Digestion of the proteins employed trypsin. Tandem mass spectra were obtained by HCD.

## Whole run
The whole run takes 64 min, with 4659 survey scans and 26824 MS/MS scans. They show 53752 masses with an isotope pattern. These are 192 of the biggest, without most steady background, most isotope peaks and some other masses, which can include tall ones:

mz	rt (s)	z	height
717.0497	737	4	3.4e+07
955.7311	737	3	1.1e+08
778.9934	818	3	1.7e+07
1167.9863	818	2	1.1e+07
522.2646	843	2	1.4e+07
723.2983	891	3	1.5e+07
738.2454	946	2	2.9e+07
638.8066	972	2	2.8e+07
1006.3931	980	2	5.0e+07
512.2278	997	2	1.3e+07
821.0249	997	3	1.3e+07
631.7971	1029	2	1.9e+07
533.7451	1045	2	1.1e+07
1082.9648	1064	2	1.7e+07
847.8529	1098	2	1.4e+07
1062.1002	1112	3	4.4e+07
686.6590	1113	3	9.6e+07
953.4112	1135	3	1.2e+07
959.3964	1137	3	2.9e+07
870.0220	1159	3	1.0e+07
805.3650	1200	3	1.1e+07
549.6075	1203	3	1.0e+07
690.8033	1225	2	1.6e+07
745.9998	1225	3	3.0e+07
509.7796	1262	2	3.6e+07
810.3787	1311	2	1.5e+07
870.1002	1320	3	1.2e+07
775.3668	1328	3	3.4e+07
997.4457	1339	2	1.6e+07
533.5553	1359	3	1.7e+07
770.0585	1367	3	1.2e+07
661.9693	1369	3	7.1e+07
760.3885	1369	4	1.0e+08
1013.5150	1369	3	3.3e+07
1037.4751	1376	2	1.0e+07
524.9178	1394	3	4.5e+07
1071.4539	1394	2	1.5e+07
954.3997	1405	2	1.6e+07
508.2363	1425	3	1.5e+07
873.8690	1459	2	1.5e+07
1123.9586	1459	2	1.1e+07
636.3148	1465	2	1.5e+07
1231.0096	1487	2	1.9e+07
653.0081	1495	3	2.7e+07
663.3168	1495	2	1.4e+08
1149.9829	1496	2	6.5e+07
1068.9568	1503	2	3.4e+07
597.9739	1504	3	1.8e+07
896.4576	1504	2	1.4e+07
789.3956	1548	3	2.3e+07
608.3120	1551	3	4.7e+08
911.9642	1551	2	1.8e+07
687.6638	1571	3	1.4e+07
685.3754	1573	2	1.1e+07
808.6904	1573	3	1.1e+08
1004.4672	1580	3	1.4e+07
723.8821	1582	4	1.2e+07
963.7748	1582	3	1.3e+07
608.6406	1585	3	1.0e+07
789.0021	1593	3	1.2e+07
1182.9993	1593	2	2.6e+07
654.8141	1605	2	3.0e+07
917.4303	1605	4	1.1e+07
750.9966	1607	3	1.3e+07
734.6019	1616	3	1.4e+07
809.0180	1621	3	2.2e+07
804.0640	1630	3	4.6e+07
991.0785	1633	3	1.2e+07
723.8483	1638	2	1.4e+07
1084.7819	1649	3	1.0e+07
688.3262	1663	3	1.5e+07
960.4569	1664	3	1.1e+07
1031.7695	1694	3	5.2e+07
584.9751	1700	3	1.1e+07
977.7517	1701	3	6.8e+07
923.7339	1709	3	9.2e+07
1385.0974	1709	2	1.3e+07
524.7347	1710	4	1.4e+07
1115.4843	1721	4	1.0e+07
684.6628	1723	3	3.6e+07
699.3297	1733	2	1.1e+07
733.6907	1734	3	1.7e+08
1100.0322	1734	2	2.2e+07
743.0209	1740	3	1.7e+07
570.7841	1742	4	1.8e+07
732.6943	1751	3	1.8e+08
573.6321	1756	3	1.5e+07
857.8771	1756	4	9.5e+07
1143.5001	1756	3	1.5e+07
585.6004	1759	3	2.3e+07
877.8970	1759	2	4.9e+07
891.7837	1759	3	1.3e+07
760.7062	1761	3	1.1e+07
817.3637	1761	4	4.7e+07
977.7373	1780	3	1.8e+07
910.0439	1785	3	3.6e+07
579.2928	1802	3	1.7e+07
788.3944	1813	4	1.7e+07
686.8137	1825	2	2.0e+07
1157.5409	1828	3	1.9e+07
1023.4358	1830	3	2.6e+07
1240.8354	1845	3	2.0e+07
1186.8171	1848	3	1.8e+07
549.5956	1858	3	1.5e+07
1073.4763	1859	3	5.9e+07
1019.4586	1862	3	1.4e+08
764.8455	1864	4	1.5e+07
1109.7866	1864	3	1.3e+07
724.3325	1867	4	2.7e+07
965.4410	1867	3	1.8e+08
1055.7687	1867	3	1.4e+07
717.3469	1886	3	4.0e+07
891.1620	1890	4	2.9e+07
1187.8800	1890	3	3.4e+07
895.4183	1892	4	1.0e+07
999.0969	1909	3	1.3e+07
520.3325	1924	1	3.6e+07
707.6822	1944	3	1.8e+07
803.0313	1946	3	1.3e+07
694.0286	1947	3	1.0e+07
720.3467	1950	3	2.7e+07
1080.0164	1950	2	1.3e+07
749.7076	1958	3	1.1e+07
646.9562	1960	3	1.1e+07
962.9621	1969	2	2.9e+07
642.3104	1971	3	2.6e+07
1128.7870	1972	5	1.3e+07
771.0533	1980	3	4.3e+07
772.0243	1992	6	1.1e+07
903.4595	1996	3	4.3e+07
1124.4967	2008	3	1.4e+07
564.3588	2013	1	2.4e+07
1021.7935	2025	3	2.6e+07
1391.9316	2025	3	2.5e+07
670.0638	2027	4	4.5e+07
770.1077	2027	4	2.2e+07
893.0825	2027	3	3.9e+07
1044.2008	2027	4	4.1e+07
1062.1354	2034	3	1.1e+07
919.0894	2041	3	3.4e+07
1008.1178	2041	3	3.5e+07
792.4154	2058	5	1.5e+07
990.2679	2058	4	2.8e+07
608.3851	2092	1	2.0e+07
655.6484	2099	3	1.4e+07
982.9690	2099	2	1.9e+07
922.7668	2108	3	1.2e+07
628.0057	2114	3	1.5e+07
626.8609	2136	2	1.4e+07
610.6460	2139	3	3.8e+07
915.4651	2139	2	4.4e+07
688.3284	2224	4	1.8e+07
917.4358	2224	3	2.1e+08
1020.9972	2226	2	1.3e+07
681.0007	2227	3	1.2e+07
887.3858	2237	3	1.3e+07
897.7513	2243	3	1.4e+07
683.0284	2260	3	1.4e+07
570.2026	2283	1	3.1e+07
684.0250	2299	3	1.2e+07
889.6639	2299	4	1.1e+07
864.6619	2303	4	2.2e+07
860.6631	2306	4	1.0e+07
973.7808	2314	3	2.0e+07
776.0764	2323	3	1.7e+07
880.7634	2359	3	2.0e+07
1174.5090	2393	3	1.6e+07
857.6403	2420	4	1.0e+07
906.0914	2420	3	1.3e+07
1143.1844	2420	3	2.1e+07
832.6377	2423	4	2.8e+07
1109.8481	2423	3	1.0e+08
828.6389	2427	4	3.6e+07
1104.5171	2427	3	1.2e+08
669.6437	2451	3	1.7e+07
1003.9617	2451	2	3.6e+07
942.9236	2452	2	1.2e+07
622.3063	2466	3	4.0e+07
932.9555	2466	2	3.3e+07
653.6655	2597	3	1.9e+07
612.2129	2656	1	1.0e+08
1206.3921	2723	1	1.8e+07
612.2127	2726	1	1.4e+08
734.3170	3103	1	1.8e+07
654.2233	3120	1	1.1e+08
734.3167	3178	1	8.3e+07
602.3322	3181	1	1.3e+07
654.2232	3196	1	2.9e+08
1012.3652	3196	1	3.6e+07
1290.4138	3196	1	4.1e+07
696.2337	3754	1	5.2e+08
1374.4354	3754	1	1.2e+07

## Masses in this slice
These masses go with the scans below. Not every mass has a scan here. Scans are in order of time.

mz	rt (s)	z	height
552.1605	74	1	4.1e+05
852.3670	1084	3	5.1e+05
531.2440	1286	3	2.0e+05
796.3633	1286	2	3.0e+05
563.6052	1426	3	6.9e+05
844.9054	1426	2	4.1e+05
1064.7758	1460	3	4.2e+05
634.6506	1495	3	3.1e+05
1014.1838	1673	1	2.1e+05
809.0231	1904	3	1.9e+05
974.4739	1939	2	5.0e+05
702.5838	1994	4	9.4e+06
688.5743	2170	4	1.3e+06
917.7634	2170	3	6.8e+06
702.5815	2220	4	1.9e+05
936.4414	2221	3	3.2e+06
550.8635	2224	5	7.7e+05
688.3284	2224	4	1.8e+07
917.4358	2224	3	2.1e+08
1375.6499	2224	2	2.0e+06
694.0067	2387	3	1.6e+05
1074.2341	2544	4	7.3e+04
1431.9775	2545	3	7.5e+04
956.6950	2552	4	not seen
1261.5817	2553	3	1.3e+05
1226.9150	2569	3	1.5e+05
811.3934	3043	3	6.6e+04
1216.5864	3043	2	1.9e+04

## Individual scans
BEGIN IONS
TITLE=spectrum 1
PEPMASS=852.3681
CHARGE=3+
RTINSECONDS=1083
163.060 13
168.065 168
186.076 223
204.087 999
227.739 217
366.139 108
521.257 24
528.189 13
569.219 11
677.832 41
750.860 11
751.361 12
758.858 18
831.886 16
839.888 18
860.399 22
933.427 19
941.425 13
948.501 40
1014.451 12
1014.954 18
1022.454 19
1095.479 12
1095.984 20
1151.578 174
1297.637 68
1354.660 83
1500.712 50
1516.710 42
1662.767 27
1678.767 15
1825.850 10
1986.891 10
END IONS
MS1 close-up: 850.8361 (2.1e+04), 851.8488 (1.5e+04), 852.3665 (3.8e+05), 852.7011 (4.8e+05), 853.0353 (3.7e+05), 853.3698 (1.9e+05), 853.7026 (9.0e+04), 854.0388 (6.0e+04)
What each peak is: no assignments
Possible peptides: unknown

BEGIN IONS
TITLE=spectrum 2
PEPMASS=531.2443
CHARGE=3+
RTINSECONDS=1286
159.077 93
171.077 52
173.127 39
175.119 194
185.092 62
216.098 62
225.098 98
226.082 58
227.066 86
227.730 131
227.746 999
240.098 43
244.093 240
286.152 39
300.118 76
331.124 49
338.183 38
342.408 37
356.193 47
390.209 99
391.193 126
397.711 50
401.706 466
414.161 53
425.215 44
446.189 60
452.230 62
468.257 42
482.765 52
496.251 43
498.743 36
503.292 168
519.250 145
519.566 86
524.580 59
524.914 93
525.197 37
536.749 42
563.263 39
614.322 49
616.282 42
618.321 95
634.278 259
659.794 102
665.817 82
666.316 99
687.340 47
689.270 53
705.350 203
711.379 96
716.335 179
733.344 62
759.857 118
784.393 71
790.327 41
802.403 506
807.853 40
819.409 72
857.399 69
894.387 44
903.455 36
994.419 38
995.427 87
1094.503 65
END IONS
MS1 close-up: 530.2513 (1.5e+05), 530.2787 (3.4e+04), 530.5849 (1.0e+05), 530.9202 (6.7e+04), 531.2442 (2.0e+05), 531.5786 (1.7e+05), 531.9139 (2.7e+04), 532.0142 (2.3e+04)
What each peak is:
* 175.119 = y(1) +R
* 390.209 = y(3) +SQ
* 503.292 = y(4) +L
* 618.321 = y(5) +D
* 705.350 = y(6) +S
* 802.403 = y(7) +P
* 401.706 = y(7) 2+
* 903.455 = y(8) +T
* 452.230 = y(8) 2+
* 244.093 = b(2) +DQ
* 331.124 = b(3) +S
* 689.270 = b(6) +TEQ
* 790.327 = b(7) +T
* 286.152 = y(2)-NH3
* 687.340 = y(6)-H2O
* 784.393 = y(7)-H2O
* 665.817 = y(12)-H2O 2+
* 226.082 = b(2)-H2O
* 227.066 = b(2)-NH3
* 414.161 = b(4)-H2O
* 216.098 = a(2)
* 185.092 = int. PS
* 300.118 = int. PSD
* 446.189 = int. QSTE
* 666.316 = y(12)-H2O 2+ iso1
Possible peptides: {"DQSTEQTPSDLSQR": "99%"}
Further peaks fit a co-eluting peptide: ASISHVTC[Carbamidomethyl]VDQSER (3+, m/z 530.25): b(2) 159.077, y(3) 391.193, b(5) 496.251, y(4) 519.250, y(5) 634.278, y(6) 733.344, y(8) 994.419

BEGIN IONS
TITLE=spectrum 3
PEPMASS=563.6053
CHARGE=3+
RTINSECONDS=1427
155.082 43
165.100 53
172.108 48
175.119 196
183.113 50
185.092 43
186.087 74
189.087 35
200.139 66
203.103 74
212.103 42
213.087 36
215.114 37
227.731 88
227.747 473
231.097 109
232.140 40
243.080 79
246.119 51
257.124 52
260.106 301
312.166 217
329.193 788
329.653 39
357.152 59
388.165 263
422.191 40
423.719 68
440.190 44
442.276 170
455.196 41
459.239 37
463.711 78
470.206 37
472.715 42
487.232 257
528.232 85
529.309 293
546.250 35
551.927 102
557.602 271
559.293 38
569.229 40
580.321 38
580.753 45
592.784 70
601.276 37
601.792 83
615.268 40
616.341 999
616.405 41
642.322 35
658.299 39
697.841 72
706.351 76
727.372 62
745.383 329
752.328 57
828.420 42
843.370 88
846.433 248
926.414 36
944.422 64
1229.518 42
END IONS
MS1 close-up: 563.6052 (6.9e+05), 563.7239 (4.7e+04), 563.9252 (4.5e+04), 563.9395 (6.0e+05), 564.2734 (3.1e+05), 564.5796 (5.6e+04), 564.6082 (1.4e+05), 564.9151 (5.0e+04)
What each peak is:
* 175.119 = y(1) +R
* 232.140 = y(2) +G
* 329.193 = y(3) +P
* 165.100 = y(3) 2+
* 442.276 = y(4) +L
* 529.309 = y(5) +S
* 616.341 = y(6) +S
* 745.383 = y(7) +E
* 846.433 = y(8) +T
* 423.719 = y(8) 2+
* 601.792 = y(13) 2+
* 260.106 = b(2) +MQ
* 388.165 = b(3) +Q
* 487.232 = b(4) +V
* 601.276 = b(6) +GG
* 658.299 = b(7) +G
* 843.370 = b(9) +GQ
* 944.422 = b(10) +T
* 215.114 = y(2)-NH3
* 312.166 = y(3)-NH3
* 727.372 = y(7)-H2O
* 828.420 = y(8)-H2O
* 592.784 = y(13)-H2O 2+
* 642.322 = y(14)-H2O 2+
* 706.351 = y(15)-H2O 2+
* 243.080 = b(2)-NH3
* 470.206 = b(4)-NH3
* 926.414 = b(10)-H2O
* 1229.518 = b(13)-H2O
* 459.239 = a(4)
* 557.602 = precursor-H2O 3+
* 155.082 = int. PG
* 186.087 = int. GQ
* 203.103 = int. TE-CO
* 213.087 = int. TE-H2O
* 231.097 = int. TE
* 257.124 = int. QQ
Possible peptides: {"MQQVGGGGQTESSLPGR": "99%"}

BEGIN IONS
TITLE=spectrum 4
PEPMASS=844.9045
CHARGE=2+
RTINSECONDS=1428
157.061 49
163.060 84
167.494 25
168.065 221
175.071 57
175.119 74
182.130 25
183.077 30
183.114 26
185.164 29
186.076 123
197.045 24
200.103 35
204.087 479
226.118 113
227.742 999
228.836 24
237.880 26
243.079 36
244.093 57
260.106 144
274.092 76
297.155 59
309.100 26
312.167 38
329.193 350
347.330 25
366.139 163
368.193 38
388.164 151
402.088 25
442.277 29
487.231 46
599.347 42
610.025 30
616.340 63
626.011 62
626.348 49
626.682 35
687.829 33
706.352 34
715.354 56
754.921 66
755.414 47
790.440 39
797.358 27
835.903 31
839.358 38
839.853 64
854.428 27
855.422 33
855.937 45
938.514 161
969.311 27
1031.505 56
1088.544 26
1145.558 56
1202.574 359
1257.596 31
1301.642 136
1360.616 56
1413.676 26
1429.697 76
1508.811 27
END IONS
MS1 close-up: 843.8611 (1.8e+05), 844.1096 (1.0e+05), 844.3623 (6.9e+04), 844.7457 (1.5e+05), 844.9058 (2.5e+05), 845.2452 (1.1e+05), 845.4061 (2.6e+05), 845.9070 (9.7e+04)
Same neutral mass as scan 3, at another charge and at about the same time. Shared peaks include that scan's b(2), b(3), b(4), y(1), y(3), y(4) and y(6).
What each peak is:
* 175.119 = y(1) +R
* 329.193 = y(3) +PG
* 442.277 = y(4) +L
* 616.340 = y(6) +SS
* 1031.505 = y(10)
* 1088.544 = y(11) +G
* 1145.558 = y(12) +G
* 1202.574 = y(13) +G
* 1301.642 = y(14) +V
* 1429.697 = y(15) +Q
* 715.354 = y(15) 2+
* 260.106 = b(2) +MQ
* 388.164 = b(3) +Q
* 487.231 = b(4) +V
* 1360.616 = b(14)
* 312.167 = y(3)-NH3
* 706.352 = y(15)-H2O 2+
* 243.079 = b(2)-NH3
* 835.903 = precursor-H2O 2+
Possible peptides: {"MQQVGGGGQTESSLPGR": "99%"}

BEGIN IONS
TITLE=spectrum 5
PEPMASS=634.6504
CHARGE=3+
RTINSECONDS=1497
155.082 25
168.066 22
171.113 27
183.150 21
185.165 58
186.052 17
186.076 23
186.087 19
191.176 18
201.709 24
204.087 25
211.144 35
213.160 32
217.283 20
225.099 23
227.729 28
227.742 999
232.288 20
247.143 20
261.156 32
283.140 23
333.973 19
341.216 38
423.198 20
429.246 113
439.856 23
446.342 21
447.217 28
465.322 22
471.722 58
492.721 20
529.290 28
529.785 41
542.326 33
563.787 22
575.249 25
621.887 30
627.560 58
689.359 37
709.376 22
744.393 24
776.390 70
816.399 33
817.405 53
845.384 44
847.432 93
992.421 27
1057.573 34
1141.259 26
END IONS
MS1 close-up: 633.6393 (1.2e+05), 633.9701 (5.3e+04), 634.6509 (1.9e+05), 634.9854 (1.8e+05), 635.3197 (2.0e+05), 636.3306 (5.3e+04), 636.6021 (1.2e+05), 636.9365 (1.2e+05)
What each peak is:
* 261.156 = y(2) +NK
* 689.359 = y(6)
* 776.390 = y(7) +S
* 847.432 = y(8) +A
* 1057.573 = y(10) +PL
* 529.290 = y(10) 2+
* 213.160 = b(2) +IV
* 341.216 = b(3) +Q
* 845.384 = b(7)
* 185.165 = a(2)
Possible peptides: {"IVQTC[Carbamidomethyl]NEPLASTNNVNK": "90%"}

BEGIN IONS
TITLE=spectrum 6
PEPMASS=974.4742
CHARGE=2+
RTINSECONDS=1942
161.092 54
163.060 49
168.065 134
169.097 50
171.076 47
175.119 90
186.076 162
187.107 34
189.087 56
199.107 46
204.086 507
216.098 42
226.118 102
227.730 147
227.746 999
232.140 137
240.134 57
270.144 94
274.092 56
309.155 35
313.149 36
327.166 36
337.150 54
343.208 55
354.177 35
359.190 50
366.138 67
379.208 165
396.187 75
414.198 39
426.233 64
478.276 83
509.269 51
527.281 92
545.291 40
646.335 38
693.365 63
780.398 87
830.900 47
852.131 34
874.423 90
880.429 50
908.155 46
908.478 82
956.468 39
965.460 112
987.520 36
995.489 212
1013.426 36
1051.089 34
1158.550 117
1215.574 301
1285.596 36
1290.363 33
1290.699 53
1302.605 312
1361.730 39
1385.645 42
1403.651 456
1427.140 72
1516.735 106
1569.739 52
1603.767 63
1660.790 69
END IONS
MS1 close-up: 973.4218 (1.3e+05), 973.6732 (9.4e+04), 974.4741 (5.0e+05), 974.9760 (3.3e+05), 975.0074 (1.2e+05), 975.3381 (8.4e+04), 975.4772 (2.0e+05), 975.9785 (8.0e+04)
What each peak is:
* 175.119 = y(1) +R
* 646.335 = y(5)
* 880.429 = y(7) +SF
* 1302.605 = b(12)
* 1403.651 = b(13) +T
* 1516.735 = b(14) +L
* 1385.645 = b(13)-H2O
* 965.460 = precursor-H2O 2+
Possible peptides: {"VAHGDPIQYSSFTLPC[Carbamidomethyl]R": "90%"}

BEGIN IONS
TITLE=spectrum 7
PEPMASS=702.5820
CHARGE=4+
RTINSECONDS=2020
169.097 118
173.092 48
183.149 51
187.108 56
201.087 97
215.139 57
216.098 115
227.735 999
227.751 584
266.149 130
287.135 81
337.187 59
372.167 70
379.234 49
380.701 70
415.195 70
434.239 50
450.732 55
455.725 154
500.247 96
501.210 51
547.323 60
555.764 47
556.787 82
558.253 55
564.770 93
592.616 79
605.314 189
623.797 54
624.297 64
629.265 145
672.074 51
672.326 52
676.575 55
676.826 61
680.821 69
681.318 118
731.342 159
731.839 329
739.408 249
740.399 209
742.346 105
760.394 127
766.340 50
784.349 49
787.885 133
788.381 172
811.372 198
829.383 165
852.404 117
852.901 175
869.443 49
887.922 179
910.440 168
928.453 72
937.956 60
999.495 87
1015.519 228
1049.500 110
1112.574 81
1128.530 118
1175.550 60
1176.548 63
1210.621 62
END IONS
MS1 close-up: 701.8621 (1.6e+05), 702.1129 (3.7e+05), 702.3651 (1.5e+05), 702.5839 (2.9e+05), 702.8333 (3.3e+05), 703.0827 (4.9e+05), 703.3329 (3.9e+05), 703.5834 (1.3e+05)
What each peak is:
* 434.239 = y(3) +MVK[Carbamidomethyl]
* 372.167 = b(3) +AYH
* 501.210 = b(4) +E
* 629.265 = b(5) +Q
* 742.346 = b(6) +L
* 829.383 = b(7) +S
* 415.195 = b(7) 2+
* 928.453 = b(8) +V
* 999.495 = b(9) +A
* 500.247 = b(9) 2+
* 1128.530 = b(10) +E
* 564.770 = b(10) 2+
* 187.108 = y(1)-NH3
* 811.372 = b(7)-H2O
* 910.440 = b(8)-H2O
* 455.725 = b(8)-H2O 2+
* 555.764 = b(10)-H2O 2+
* 287.135 = int. TNA
Possible peptides: {"AYHEQLSVAEITNAC[Carbamidomethyl]FEPANQMVK[Carbamidomethyl]": "30%", "AYHEQLSVAEITNAC[Carbamidomethyl]FEPANQM[Carbamidomethyl]VK": "5%"}

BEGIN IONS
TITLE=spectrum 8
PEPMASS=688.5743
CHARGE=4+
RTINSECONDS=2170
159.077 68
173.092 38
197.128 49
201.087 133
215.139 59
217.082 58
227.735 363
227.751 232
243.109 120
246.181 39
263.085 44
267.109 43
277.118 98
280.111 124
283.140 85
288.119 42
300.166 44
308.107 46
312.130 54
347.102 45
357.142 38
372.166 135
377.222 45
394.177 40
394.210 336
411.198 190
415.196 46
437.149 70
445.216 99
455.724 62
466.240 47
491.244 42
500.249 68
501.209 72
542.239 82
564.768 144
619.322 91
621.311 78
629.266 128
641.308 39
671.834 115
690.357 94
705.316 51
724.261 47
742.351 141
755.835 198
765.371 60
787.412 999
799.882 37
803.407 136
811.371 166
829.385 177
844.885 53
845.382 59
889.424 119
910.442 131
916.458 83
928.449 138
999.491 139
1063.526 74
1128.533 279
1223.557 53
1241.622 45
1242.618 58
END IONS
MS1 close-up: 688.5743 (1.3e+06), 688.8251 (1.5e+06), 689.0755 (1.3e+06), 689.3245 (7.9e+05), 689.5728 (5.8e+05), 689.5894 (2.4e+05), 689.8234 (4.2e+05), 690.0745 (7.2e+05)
What each peak is:
* 246.181 = y(2) +VK
* 377.222 = y(3) +M
* 619.322 = y(5) +NQ
* 690.357 = y(6) +A
* 787.412 = y(7) +P
* 394.210 = y(7) 2+
* 916.458 = y(8) +E
* 1063.526 = y(9) +F
* 1223.557 = y(10) +C[Carbamidomethyl]
* 705.316 = y(12) 2+ +N[Deamidated]A
* 755.835 = y(13) 2+ +T
* 372.166 = b(3) +AYH
* 501.209 = b(4) +E
* 629.266 = b(5) +Q
* 742.351 = b(6) +L
* 829.385 = b(7) +S
* 415.196 = b(7) 2+
* 928.449 = b(8) +V
* 999.491 = b(9) +A
* 500.249 = b(9) 2+
* 1128.533 = b(10) +E
* 564.768 = b(10) 2+
* 1241.622 = b(11) +I
* 621.311 = b(11) 2+
* 671.834 = b(12) 2+ +T
* 844.885 = b(15) 2+ +N[Deamidated]AC[Carbamidomethyl]
* 811.371 = b(7)-H2O
* 910.442 = b(8)-H2O
* 455.724 = b(8)-H2O 2+
* 491.244 = b(9)-H2O 2+
* 173.092 = int. AE-CO
* 197.128 = int. IT-H2O
* 201.087 = int. AE
* 215.139 = int. IT
* 217.082 = int. TN[Deamidated]
* 243.109 = int. NQ
* 267.109 = int. HE
* 277.118 = int. FE
* 280.111 = int. C[Carbamidomethyl]F-CO
* 283.140 = int. PAN
* 288.119 = int. TN[Deamidated]A
* 308.107 = int. C[Carbamidomethyl]F
* 347.102 = int. N[Deamidated]AC[Carbamidomethyl]
* 411.198 = int. PANQ
* 437.149 = int. C[Carbamidomethyl]FE
* 542.239 = int. PANQM
* 641.308 = int. PANQMV
* 845.382 = b(15) 2+ iso1
* 1242.618 = b(11) iso1
Possible peptides: {"AYHEQLSVAEITN[Deamidated]AC[Carbamidomethyl]FEPANQMVK": "95%"}

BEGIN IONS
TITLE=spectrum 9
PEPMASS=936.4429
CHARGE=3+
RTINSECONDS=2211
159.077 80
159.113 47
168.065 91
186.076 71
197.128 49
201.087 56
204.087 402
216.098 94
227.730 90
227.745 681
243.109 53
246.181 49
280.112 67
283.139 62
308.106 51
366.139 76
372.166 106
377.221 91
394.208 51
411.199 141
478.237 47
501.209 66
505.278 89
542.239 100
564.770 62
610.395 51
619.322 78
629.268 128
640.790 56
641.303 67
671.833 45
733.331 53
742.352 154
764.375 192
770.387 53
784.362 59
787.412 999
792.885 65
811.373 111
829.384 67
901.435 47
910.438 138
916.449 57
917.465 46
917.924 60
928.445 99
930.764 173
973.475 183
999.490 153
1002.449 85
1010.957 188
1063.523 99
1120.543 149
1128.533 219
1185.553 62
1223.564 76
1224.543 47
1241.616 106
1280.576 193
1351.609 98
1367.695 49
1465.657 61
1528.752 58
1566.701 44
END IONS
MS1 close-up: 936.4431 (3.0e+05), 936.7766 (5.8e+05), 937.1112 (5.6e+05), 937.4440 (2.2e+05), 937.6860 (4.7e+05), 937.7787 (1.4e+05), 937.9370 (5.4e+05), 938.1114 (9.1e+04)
Compared with scan 8, this peptide measures about 56.04 Da heavier. The peaks in common include that scan's b(10) 2+, b(11), b(12) 2+, y(2), y(3), y(5), y(7) and y(7) 2+. Moved by the same mass, divided by the ion's charge: scan 8's y(12) 2+ to 733.331.
What each peak is:
* 246.181 = y(2) +VK
* 377.221 = y(3) +M
* 505.278 = y(4) +Q
* 619.322 = y(5) +N
* 787.412 = y(7) +PA
* 394.208 = y(7) 2+
* 973.475 = y(8) +E[Carbamidomethyl]
* 1120.543 = y(9) +F
* 1280.576 = y(10) +C[Carbamidomethyl]
* 640.790 = y(10) 2+
* 1351.609 = y(11) +A
* 1465.657 = y(12) +N
* 733.331 = y(12) 2+
* 1566.701 = y(13) +T
* 372.166 = b(3) +AYH
* 501.209 = b(4) +E
* 629.268 = b(5) +Q
* 742.352 = b(6) +L
* 829.384 = b(7) +S
* 928.445 = b(8) +V
* 999.490 = b(9) +A
* 1128.533 = b(10) +E
* 564.770 = b(10) 2+
* 1241.616 = b(11) +I
* 671.833 = b(12) 2+ +T
* 764.375 = b(14) 2+ +NA
* 917.924 = b(16) 2+ +C[Carbamidomethyl]F
* 1010.957 = b(17) 2+ +E[Carbamidomethyl]
* 770.387 = y(7)-NH3
* 478.237 = y(8)-H2O 2+
* 811.373 = b(7)-H2O
* 910.438 = b(8)-H2O
* 1002.449 = b(17)-NH3 2+
* 930.764 = precursor-NH3 3+
* 201.087 = int. AE
* 216.098 = int. TN
* 243.109 = int. NQ
* 280.112 = int. C[Carbamidomethyl]F-CO
* 283.139 = int. PAN
* 308.106 = int. C[Carbamidomethyl]F
* 411.199 = int. PANQ
* 542.239 = int. PANQM
* 641.303 = int. PANQMV
Possible peptides: {"AYHEQLSVAEITNAC[Carbamidomethyl]FE[Carbamidomethyl]PANQMVK": "90%"}

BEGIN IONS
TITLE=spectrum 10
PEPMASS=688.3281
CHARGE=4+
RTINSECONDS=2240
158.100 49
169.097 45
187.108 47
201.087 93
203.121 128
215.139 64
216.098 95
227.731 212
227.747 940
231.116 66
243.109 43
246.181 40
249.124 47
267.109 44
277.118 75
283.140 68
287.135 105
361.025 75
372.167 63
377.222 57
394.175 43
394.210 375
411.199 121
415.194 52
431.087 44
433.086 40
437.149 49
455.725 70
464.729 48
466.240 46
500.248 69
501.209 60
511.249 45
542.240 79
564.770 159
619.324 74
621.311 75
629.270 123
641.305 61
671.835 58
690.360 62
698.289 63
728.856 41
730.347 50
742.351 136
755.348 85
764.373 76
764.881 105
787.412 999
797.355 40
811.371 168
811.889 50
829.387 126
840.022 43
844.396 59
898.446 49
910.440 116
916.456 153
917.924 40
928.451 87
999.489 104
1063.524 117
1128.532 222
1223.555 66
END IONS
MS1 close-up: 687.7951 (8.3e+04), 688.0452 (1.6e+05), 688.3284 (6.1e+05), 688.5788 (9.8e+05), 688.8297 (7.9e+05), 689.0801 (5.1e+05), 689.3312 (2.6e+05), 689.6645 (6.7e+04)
Relative to scan 9, this peptide measures about 57.02 Da lighter. The peaks in common include scan 9's b(12) 2+, b(14) 2+, b(16) 2+, y(2), y(3), y(5), y(7) and y(7) 2+. Moved by the same mass: scan 9's y(8) to 916.456, y(9) to 1063.524, y(10) to 1223.555.
What each peak is:
* 246.181 = y(2) +VK
* 377.222 = y(3) +M
* 619.324 = y(5) +NQ
* 690.360 = y(6) +A
* 787.412 = y(7) +P
* 394.210 = y(7) 2+
* 916.456 = y(8) +E
* 1063.524 = y(9) +F
* 1223.555 = y(10) +C[Carbamidomethyl]
* 755.348 = y(13) 2+ +TNA
* 811.889 = y(14) 2+ +I
* 372.167 = b(3) +AYH
* 501.209 = b(4) +E
* 629.270 = b(5) +Q
* 742.351 = b(6) +L
* 829.387 = b(7) +S
* 415.194 = b(7) 2+
* 928.451 = b(8) +V
* 464.729 = b(8) 2+
* 999.489 = b(9) +A
* 500.248 = b(9) 2+
* 1128.532 = b(10) +E
* 564.770 = b(10) 2+
* 621.311 = b(11) 2+ +I
* 671.835 = b(12) 2+ +T
* 728.856 = b(13) 2+ +N
* 764.373 = b(14) 2+ +A
* 844.396 = b(15) 2+ +C[Carbamidomethyl]
* 917.924 = b(16) 2+ +F
* 898.446 = y(8)-H2O
* 811.371 = b(7)-H2O
* 910.440 = b(8)-H2O
* 455.725 = b(8)-H2O 2+
* 169.097 = int. PA
* 187.108 = int. SV
* 201.087 = int. AE
* 203.121 = int. MV-CO
* 215.139 = int. IT
* 216.098 = int. TN
* 231.116 = int. MV
* 243.109 = int. NQ
* 249.124 = int. FE-CO
* 267.109 = int. HE
* 277.118 = int. FE
* 283.140 = int. PAN
* 287.135 = int. TNA
* 411.199 = int. PANQ
* 437.149 = int. C[Carbamidomethyl]FE
* 542.240 = int. PANQM
* 641.305 = int. PANQMV
* 764.881 = b(14) 2+ iso1
Possible peptides: {"AYHEQLSVAEITNAC[Carbamidomethyl]FEPANQMVK": "99%"}

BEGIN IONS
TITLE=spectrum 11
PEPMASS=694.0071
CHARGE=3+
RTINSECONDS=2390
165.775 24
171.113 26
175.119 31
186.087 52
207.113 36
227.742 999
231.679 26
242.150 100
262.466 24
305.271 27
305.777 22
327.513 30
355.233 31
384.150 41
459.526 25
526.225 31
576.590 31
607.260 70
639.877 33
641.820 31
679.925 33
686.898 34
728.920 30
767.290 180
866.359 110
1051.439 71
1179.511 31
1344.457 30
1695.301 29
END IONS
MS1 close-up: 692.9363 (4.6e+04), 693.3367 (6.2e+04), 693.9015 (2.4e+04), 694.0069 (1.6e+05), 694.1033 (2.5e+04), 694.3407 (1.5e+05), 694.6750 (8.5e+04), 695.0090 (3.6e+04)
What each peak is:
* 175.119 = y(1) +R
* 607.260 = y(5)
* 767.290 = y(6) +C[Carbamidomethyl]
* 384.150 = y(6) 2+
* 866.359 = y(7) +V
* 1051.439 = y(9) +GQ
* 526.225 = y(9) 2+
* 242.150 = b(3) +GAL
* 355.233 = b(4) +L
Possible peptides: {"GALLANFLTQGQVC[Carbamidomethyl]C[Carbamidomethyl]NGTR": "90%"}

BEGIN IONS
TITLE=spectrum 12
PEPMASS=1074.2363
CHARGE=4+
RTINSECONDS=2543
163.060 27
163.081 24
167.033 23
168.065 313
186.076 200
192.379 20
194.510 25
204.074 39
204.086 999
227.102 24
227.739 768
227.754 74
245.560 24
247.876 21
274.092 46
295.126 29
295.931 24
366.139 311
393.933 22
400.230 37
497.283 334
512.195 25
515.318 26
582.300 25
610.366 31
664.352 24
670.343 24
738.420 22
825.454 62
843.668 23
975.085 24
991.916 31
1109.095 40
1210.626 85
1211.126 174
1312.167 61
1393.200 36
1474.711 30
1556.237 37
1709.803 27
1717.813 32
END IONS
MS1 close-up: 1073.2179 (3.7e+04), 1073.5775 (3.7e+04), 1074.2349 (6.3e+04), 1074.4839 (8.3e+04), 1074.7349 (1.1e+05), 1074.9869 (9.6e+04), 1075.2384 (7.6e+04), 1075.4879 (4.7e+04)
What each peak is:
* 400.230 = y(4)
* 497.283 = y(5) +P
* 610.366 = y(6) +L
* 738.420 = y(8) +GA
* 825.454 = y(9) +S
* 168.065 = ox HexNAc-2H2O
* 186.076 = ox HexNAc-H2O
* 204.086 = ox HexNAc
* 366.139 = ox HexHexNAc
* 512.195 = ox HexHexNAcFuc
* 1109.095 = Y0 2+
* 1210.626 = Y1 2+
* 1312.167 = Y2 2+
* 1393.200 = Y3 2+
* 227.102 = int. EP
* 1211.126 = Y1 2+ iso1
Possible peptides: {"IGPGEPLELLC[Carbamidomethyl]NVSGALPPAGR plus an N-glycan near 2077 Da; its composition is open": "90%"}

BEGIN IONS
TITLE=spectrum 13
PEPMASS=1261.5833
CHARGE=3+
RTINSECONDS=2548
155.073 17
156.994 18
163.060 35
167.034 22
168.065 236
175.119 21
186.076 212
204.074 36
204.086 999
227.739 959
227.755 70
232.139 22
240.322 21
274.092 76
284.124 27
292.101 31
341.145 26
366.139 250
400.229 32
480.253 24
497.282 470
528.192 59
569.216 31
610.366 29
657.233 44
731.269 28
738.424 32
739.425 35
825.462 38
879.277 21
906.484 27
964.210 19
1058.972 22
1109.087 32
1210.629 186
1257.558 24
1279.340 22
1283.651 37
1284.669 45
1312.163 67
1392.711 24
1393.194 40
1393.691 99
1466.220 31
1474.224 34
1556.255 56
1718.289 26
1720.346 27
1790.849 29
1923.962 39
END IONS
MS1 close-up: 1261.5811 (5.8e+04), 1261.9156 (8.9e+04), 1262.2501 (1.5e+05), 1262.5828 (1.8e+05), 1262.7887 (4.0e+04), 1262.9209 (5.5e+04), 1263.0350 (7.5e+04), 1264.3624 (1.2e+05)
What each peak is:
* 175.119 = y(1) +R
* 232.139 = y(2) +G
* 400.229 = y(4) +PA
* 497.282 = y(5) +P
* 610.366 = y(6) +L
* 738.424 = y(8) +GA
* 825.462 = y(9) +S
* 906.484 = b(9)
* 1392.711 = b(13)
* 480.253 = y(5)-NH3
* 168.065 = ox HexNAc-2H2O
* 186.076 = ox HexNAc-H2O
* 204.086 = ox HexNAc
* 366.139 = ox HexHexNAc
* 528.192 = ox Hex2HexNAc
* 1109.087 = Y0 2+
* 1210.629 = Y1 2+
* 1283.651 = Y1+Fuc 2+
* 1312.163 = Y2 2+
* 1393.194 = Y3 2+
* 1474.224 = Y4 2+
* 284.124 = int. PGE
* 341.145 = int. GPGE
* 1393.691 = Y3 2+ iso1
Possible peptides: {"IGPGEPLELLC[Carbamidomethyl]NVSGALPPAGR, glycosylated (about 1566 Da of glycan, composition uncertain)": "90%"}

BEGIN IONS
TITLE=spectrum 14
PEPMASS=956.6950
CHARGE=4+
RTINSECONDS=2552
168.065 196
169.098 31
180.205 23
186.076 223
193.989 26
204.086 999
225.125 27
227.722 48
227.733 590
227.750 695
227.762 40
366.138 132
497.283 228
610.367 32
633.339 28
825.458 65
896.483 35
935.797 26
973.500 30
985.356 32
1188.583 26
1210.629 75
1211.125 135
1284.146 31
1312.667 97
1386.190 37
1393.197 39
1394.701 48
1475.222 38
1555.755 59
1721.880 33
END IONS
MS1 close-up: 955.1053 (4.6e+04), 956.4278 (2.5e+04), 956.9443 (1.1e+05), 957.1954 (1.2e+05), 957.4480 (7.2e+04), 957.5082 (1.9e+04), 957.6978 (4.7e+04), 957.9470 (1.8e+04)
What each peak is: no assignments
Possible peptides: unknown

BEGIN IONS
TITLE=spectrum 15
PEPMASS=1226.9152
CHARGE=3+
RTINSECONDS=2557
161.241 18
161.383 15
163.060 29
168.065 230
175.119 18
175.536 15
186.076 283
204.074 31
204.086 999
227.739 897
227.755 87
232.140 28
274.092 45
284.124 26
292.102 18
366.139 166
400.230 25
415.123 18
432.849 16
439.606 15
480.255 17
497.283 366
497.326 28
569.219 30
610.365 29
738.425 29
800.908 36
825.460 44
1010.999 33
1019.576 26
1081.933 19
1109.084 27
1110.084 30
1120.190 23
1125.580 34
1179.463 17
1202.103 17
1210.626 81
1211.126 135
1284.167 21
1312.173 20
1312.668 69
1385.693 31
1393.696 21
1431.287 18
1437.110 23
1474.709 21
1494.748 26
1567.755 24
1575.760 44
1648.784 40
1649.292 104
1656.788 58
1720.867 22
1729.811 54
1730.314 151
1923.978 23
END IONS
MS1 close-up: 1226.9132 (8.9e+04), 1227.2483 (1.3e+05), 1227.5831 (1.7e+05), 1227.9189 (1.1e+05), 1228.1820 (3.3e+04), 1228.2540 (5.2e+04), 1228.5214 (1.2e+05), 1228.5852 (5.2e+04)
What each peak is:
* 175.119 = y(1) +R
* 232.140 = y(2) +G
* 400.230 = y(4) +PA
* 497.283 = y(5) +P
* 610.365 = y(6) +L
* 738.425 = y(8) +GA
* 825.460 = y(9) +S
* 1019.576 = b(10)
* 480.255 = y(5)-NH3
* 168.065 = ox HexNAc-2H2O
* 186.076 = ox HexNAc-H2O
* 204.086 = ox HexNAc
* 366.139 = ox HexHexNAc
* 1109.084 = Y0 2+
* 1210.626 = Y1 2+
* 1312.173 = Y2 2+
* 284.124 = int. PGE
* 1211.126 = Y1 2+ iso1
Possible peptides: {"IGPGEPLELLC[Carbamidomethyl]NVSGALPPAGR carrying about 1461 Da of N-glycan of unsettled composition, taking the precursor as the M+1 isotope peak": "90%"}

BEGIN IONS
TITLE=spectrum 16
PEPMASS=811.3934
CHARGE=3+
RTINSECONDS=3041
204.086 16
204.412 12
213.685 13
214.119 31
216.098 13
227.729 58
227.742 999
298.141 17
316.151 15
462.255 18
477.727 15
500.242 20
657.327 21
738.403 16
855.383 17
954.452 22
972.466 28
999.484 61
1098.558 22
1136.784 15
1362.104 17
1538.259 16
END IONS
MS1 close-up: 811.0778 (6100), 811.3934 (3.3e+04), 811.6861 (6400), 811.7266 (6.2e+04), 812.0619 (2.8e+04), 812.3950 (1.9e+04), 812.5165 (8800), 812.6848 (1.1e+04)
What each peak is:
* 462.255 = y(4)
* 738.403 = y(6) +YL
* 999.484 = y(8) +C[Carbamidomethyl]T
* 500.242 = y(8) 2+
* 1098.558 = y(9) +V
* 214.119 = b(2) +VN
* 657.327 = b(7)
* 972.466 = b(10) +DTV
* 855.383 = b(9)-H2O
* 954.452 = b(10)-H2O
Possible peptides: {"VNAEGSVDTVFSQVC[Carbamidomethyl]TYLDSLK": "90%"}

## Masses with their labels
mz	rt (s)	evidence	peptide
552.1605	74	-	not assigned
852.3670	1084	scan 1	not assigned
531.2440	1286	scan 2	DQSTEQTPSDLSQR
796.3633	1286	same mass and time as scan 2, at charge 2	DQSTEQTPSDLSQR
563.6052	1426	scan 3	MQQVGGGGQTESSLPGR
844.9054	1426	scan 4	MQQVGGGGQTESSLPGR
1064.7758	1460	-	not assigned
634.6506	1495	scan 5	IVQTC[Carbamidomethyl]NEPLASTNNVNK
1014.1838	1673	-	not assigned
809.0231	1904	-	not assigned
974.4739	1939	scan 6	VAHGDPIQYSSFTLPC[Carbamidomethyl]R
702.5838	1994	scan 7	AYHEQLSVAEITNAC[Carbamidomethyl]FEPANQMVK[Carbamidomethyl] (only a guess)
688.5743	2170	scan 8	AYHEQLSVAEITN[Deamidated]AC[Carbamidomethyl]FEPANQMVK
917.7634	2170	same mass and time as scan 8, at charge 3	AYHEQLSVAEITN[Deamidated]AC[Carbamidomethyl]FEPANQMVK
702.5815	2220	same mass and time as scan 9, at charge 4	AYHEQLSVAEITNAC[Carbamidomethyl]FE[Carbamidomethyl]PANQMVK
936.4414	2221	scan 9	AYHEQLSVAEITNAC[Carbamidomethyl]FE[Carbamidomethyl]PANQMVK
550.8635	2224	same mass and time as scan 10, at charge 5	AYHEQLSVAEITNAC[Carbamidomethyl]FEPANQMVK
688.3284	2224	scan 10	AYHEQLSVAEITNAC[Carbamidomethyl]FEPANQMVK
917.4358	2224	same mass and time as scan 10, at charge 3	AYHEQLSVAEITNAC[Carbamidomethyl]FEPANQMVK
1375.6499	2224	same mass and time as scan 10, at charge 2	AYHEQLSVAEITNAC[Carbamidomethyl]FEPANQMVK
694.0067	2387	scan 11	GALLANFLTQGQVC[Carbamidomethyl]C[Carbamidomethyl]NGTR
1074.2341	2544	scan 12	IGPGEPLELLC[Carbamidomethyl]NVSGALPPAGR carrying about 2077 Da of N-glycan of unsettled composition
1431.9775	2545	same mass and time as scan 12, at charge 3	IGPGEPLELLC[Carbamidomethyl]NVSGALPPAGR plus an N-glycan near 2077 Da; its composition is open
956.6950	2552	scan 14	not assigned
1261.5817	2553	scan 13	IGPGEPLELLC[Carbamidomethyl]NVSGALPPAGR with an N-glycan of about 1566 Da, composition not settled
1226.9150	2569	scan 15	IGPGEPLELLC[Carbamidomethyl]NVSGALPPAGR carrying about 1461 Da of N-glycan of unsettled composition, taking the precursor as the M+1 isotope peak
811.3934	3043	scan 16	VNAEGSVDTVFSQVC[Carbamidomethyl]TYLDSLK
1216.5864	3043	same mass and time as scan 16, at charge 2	VNAEGSVDTVFSQVC[Carbamidomethyl]TYLDSLK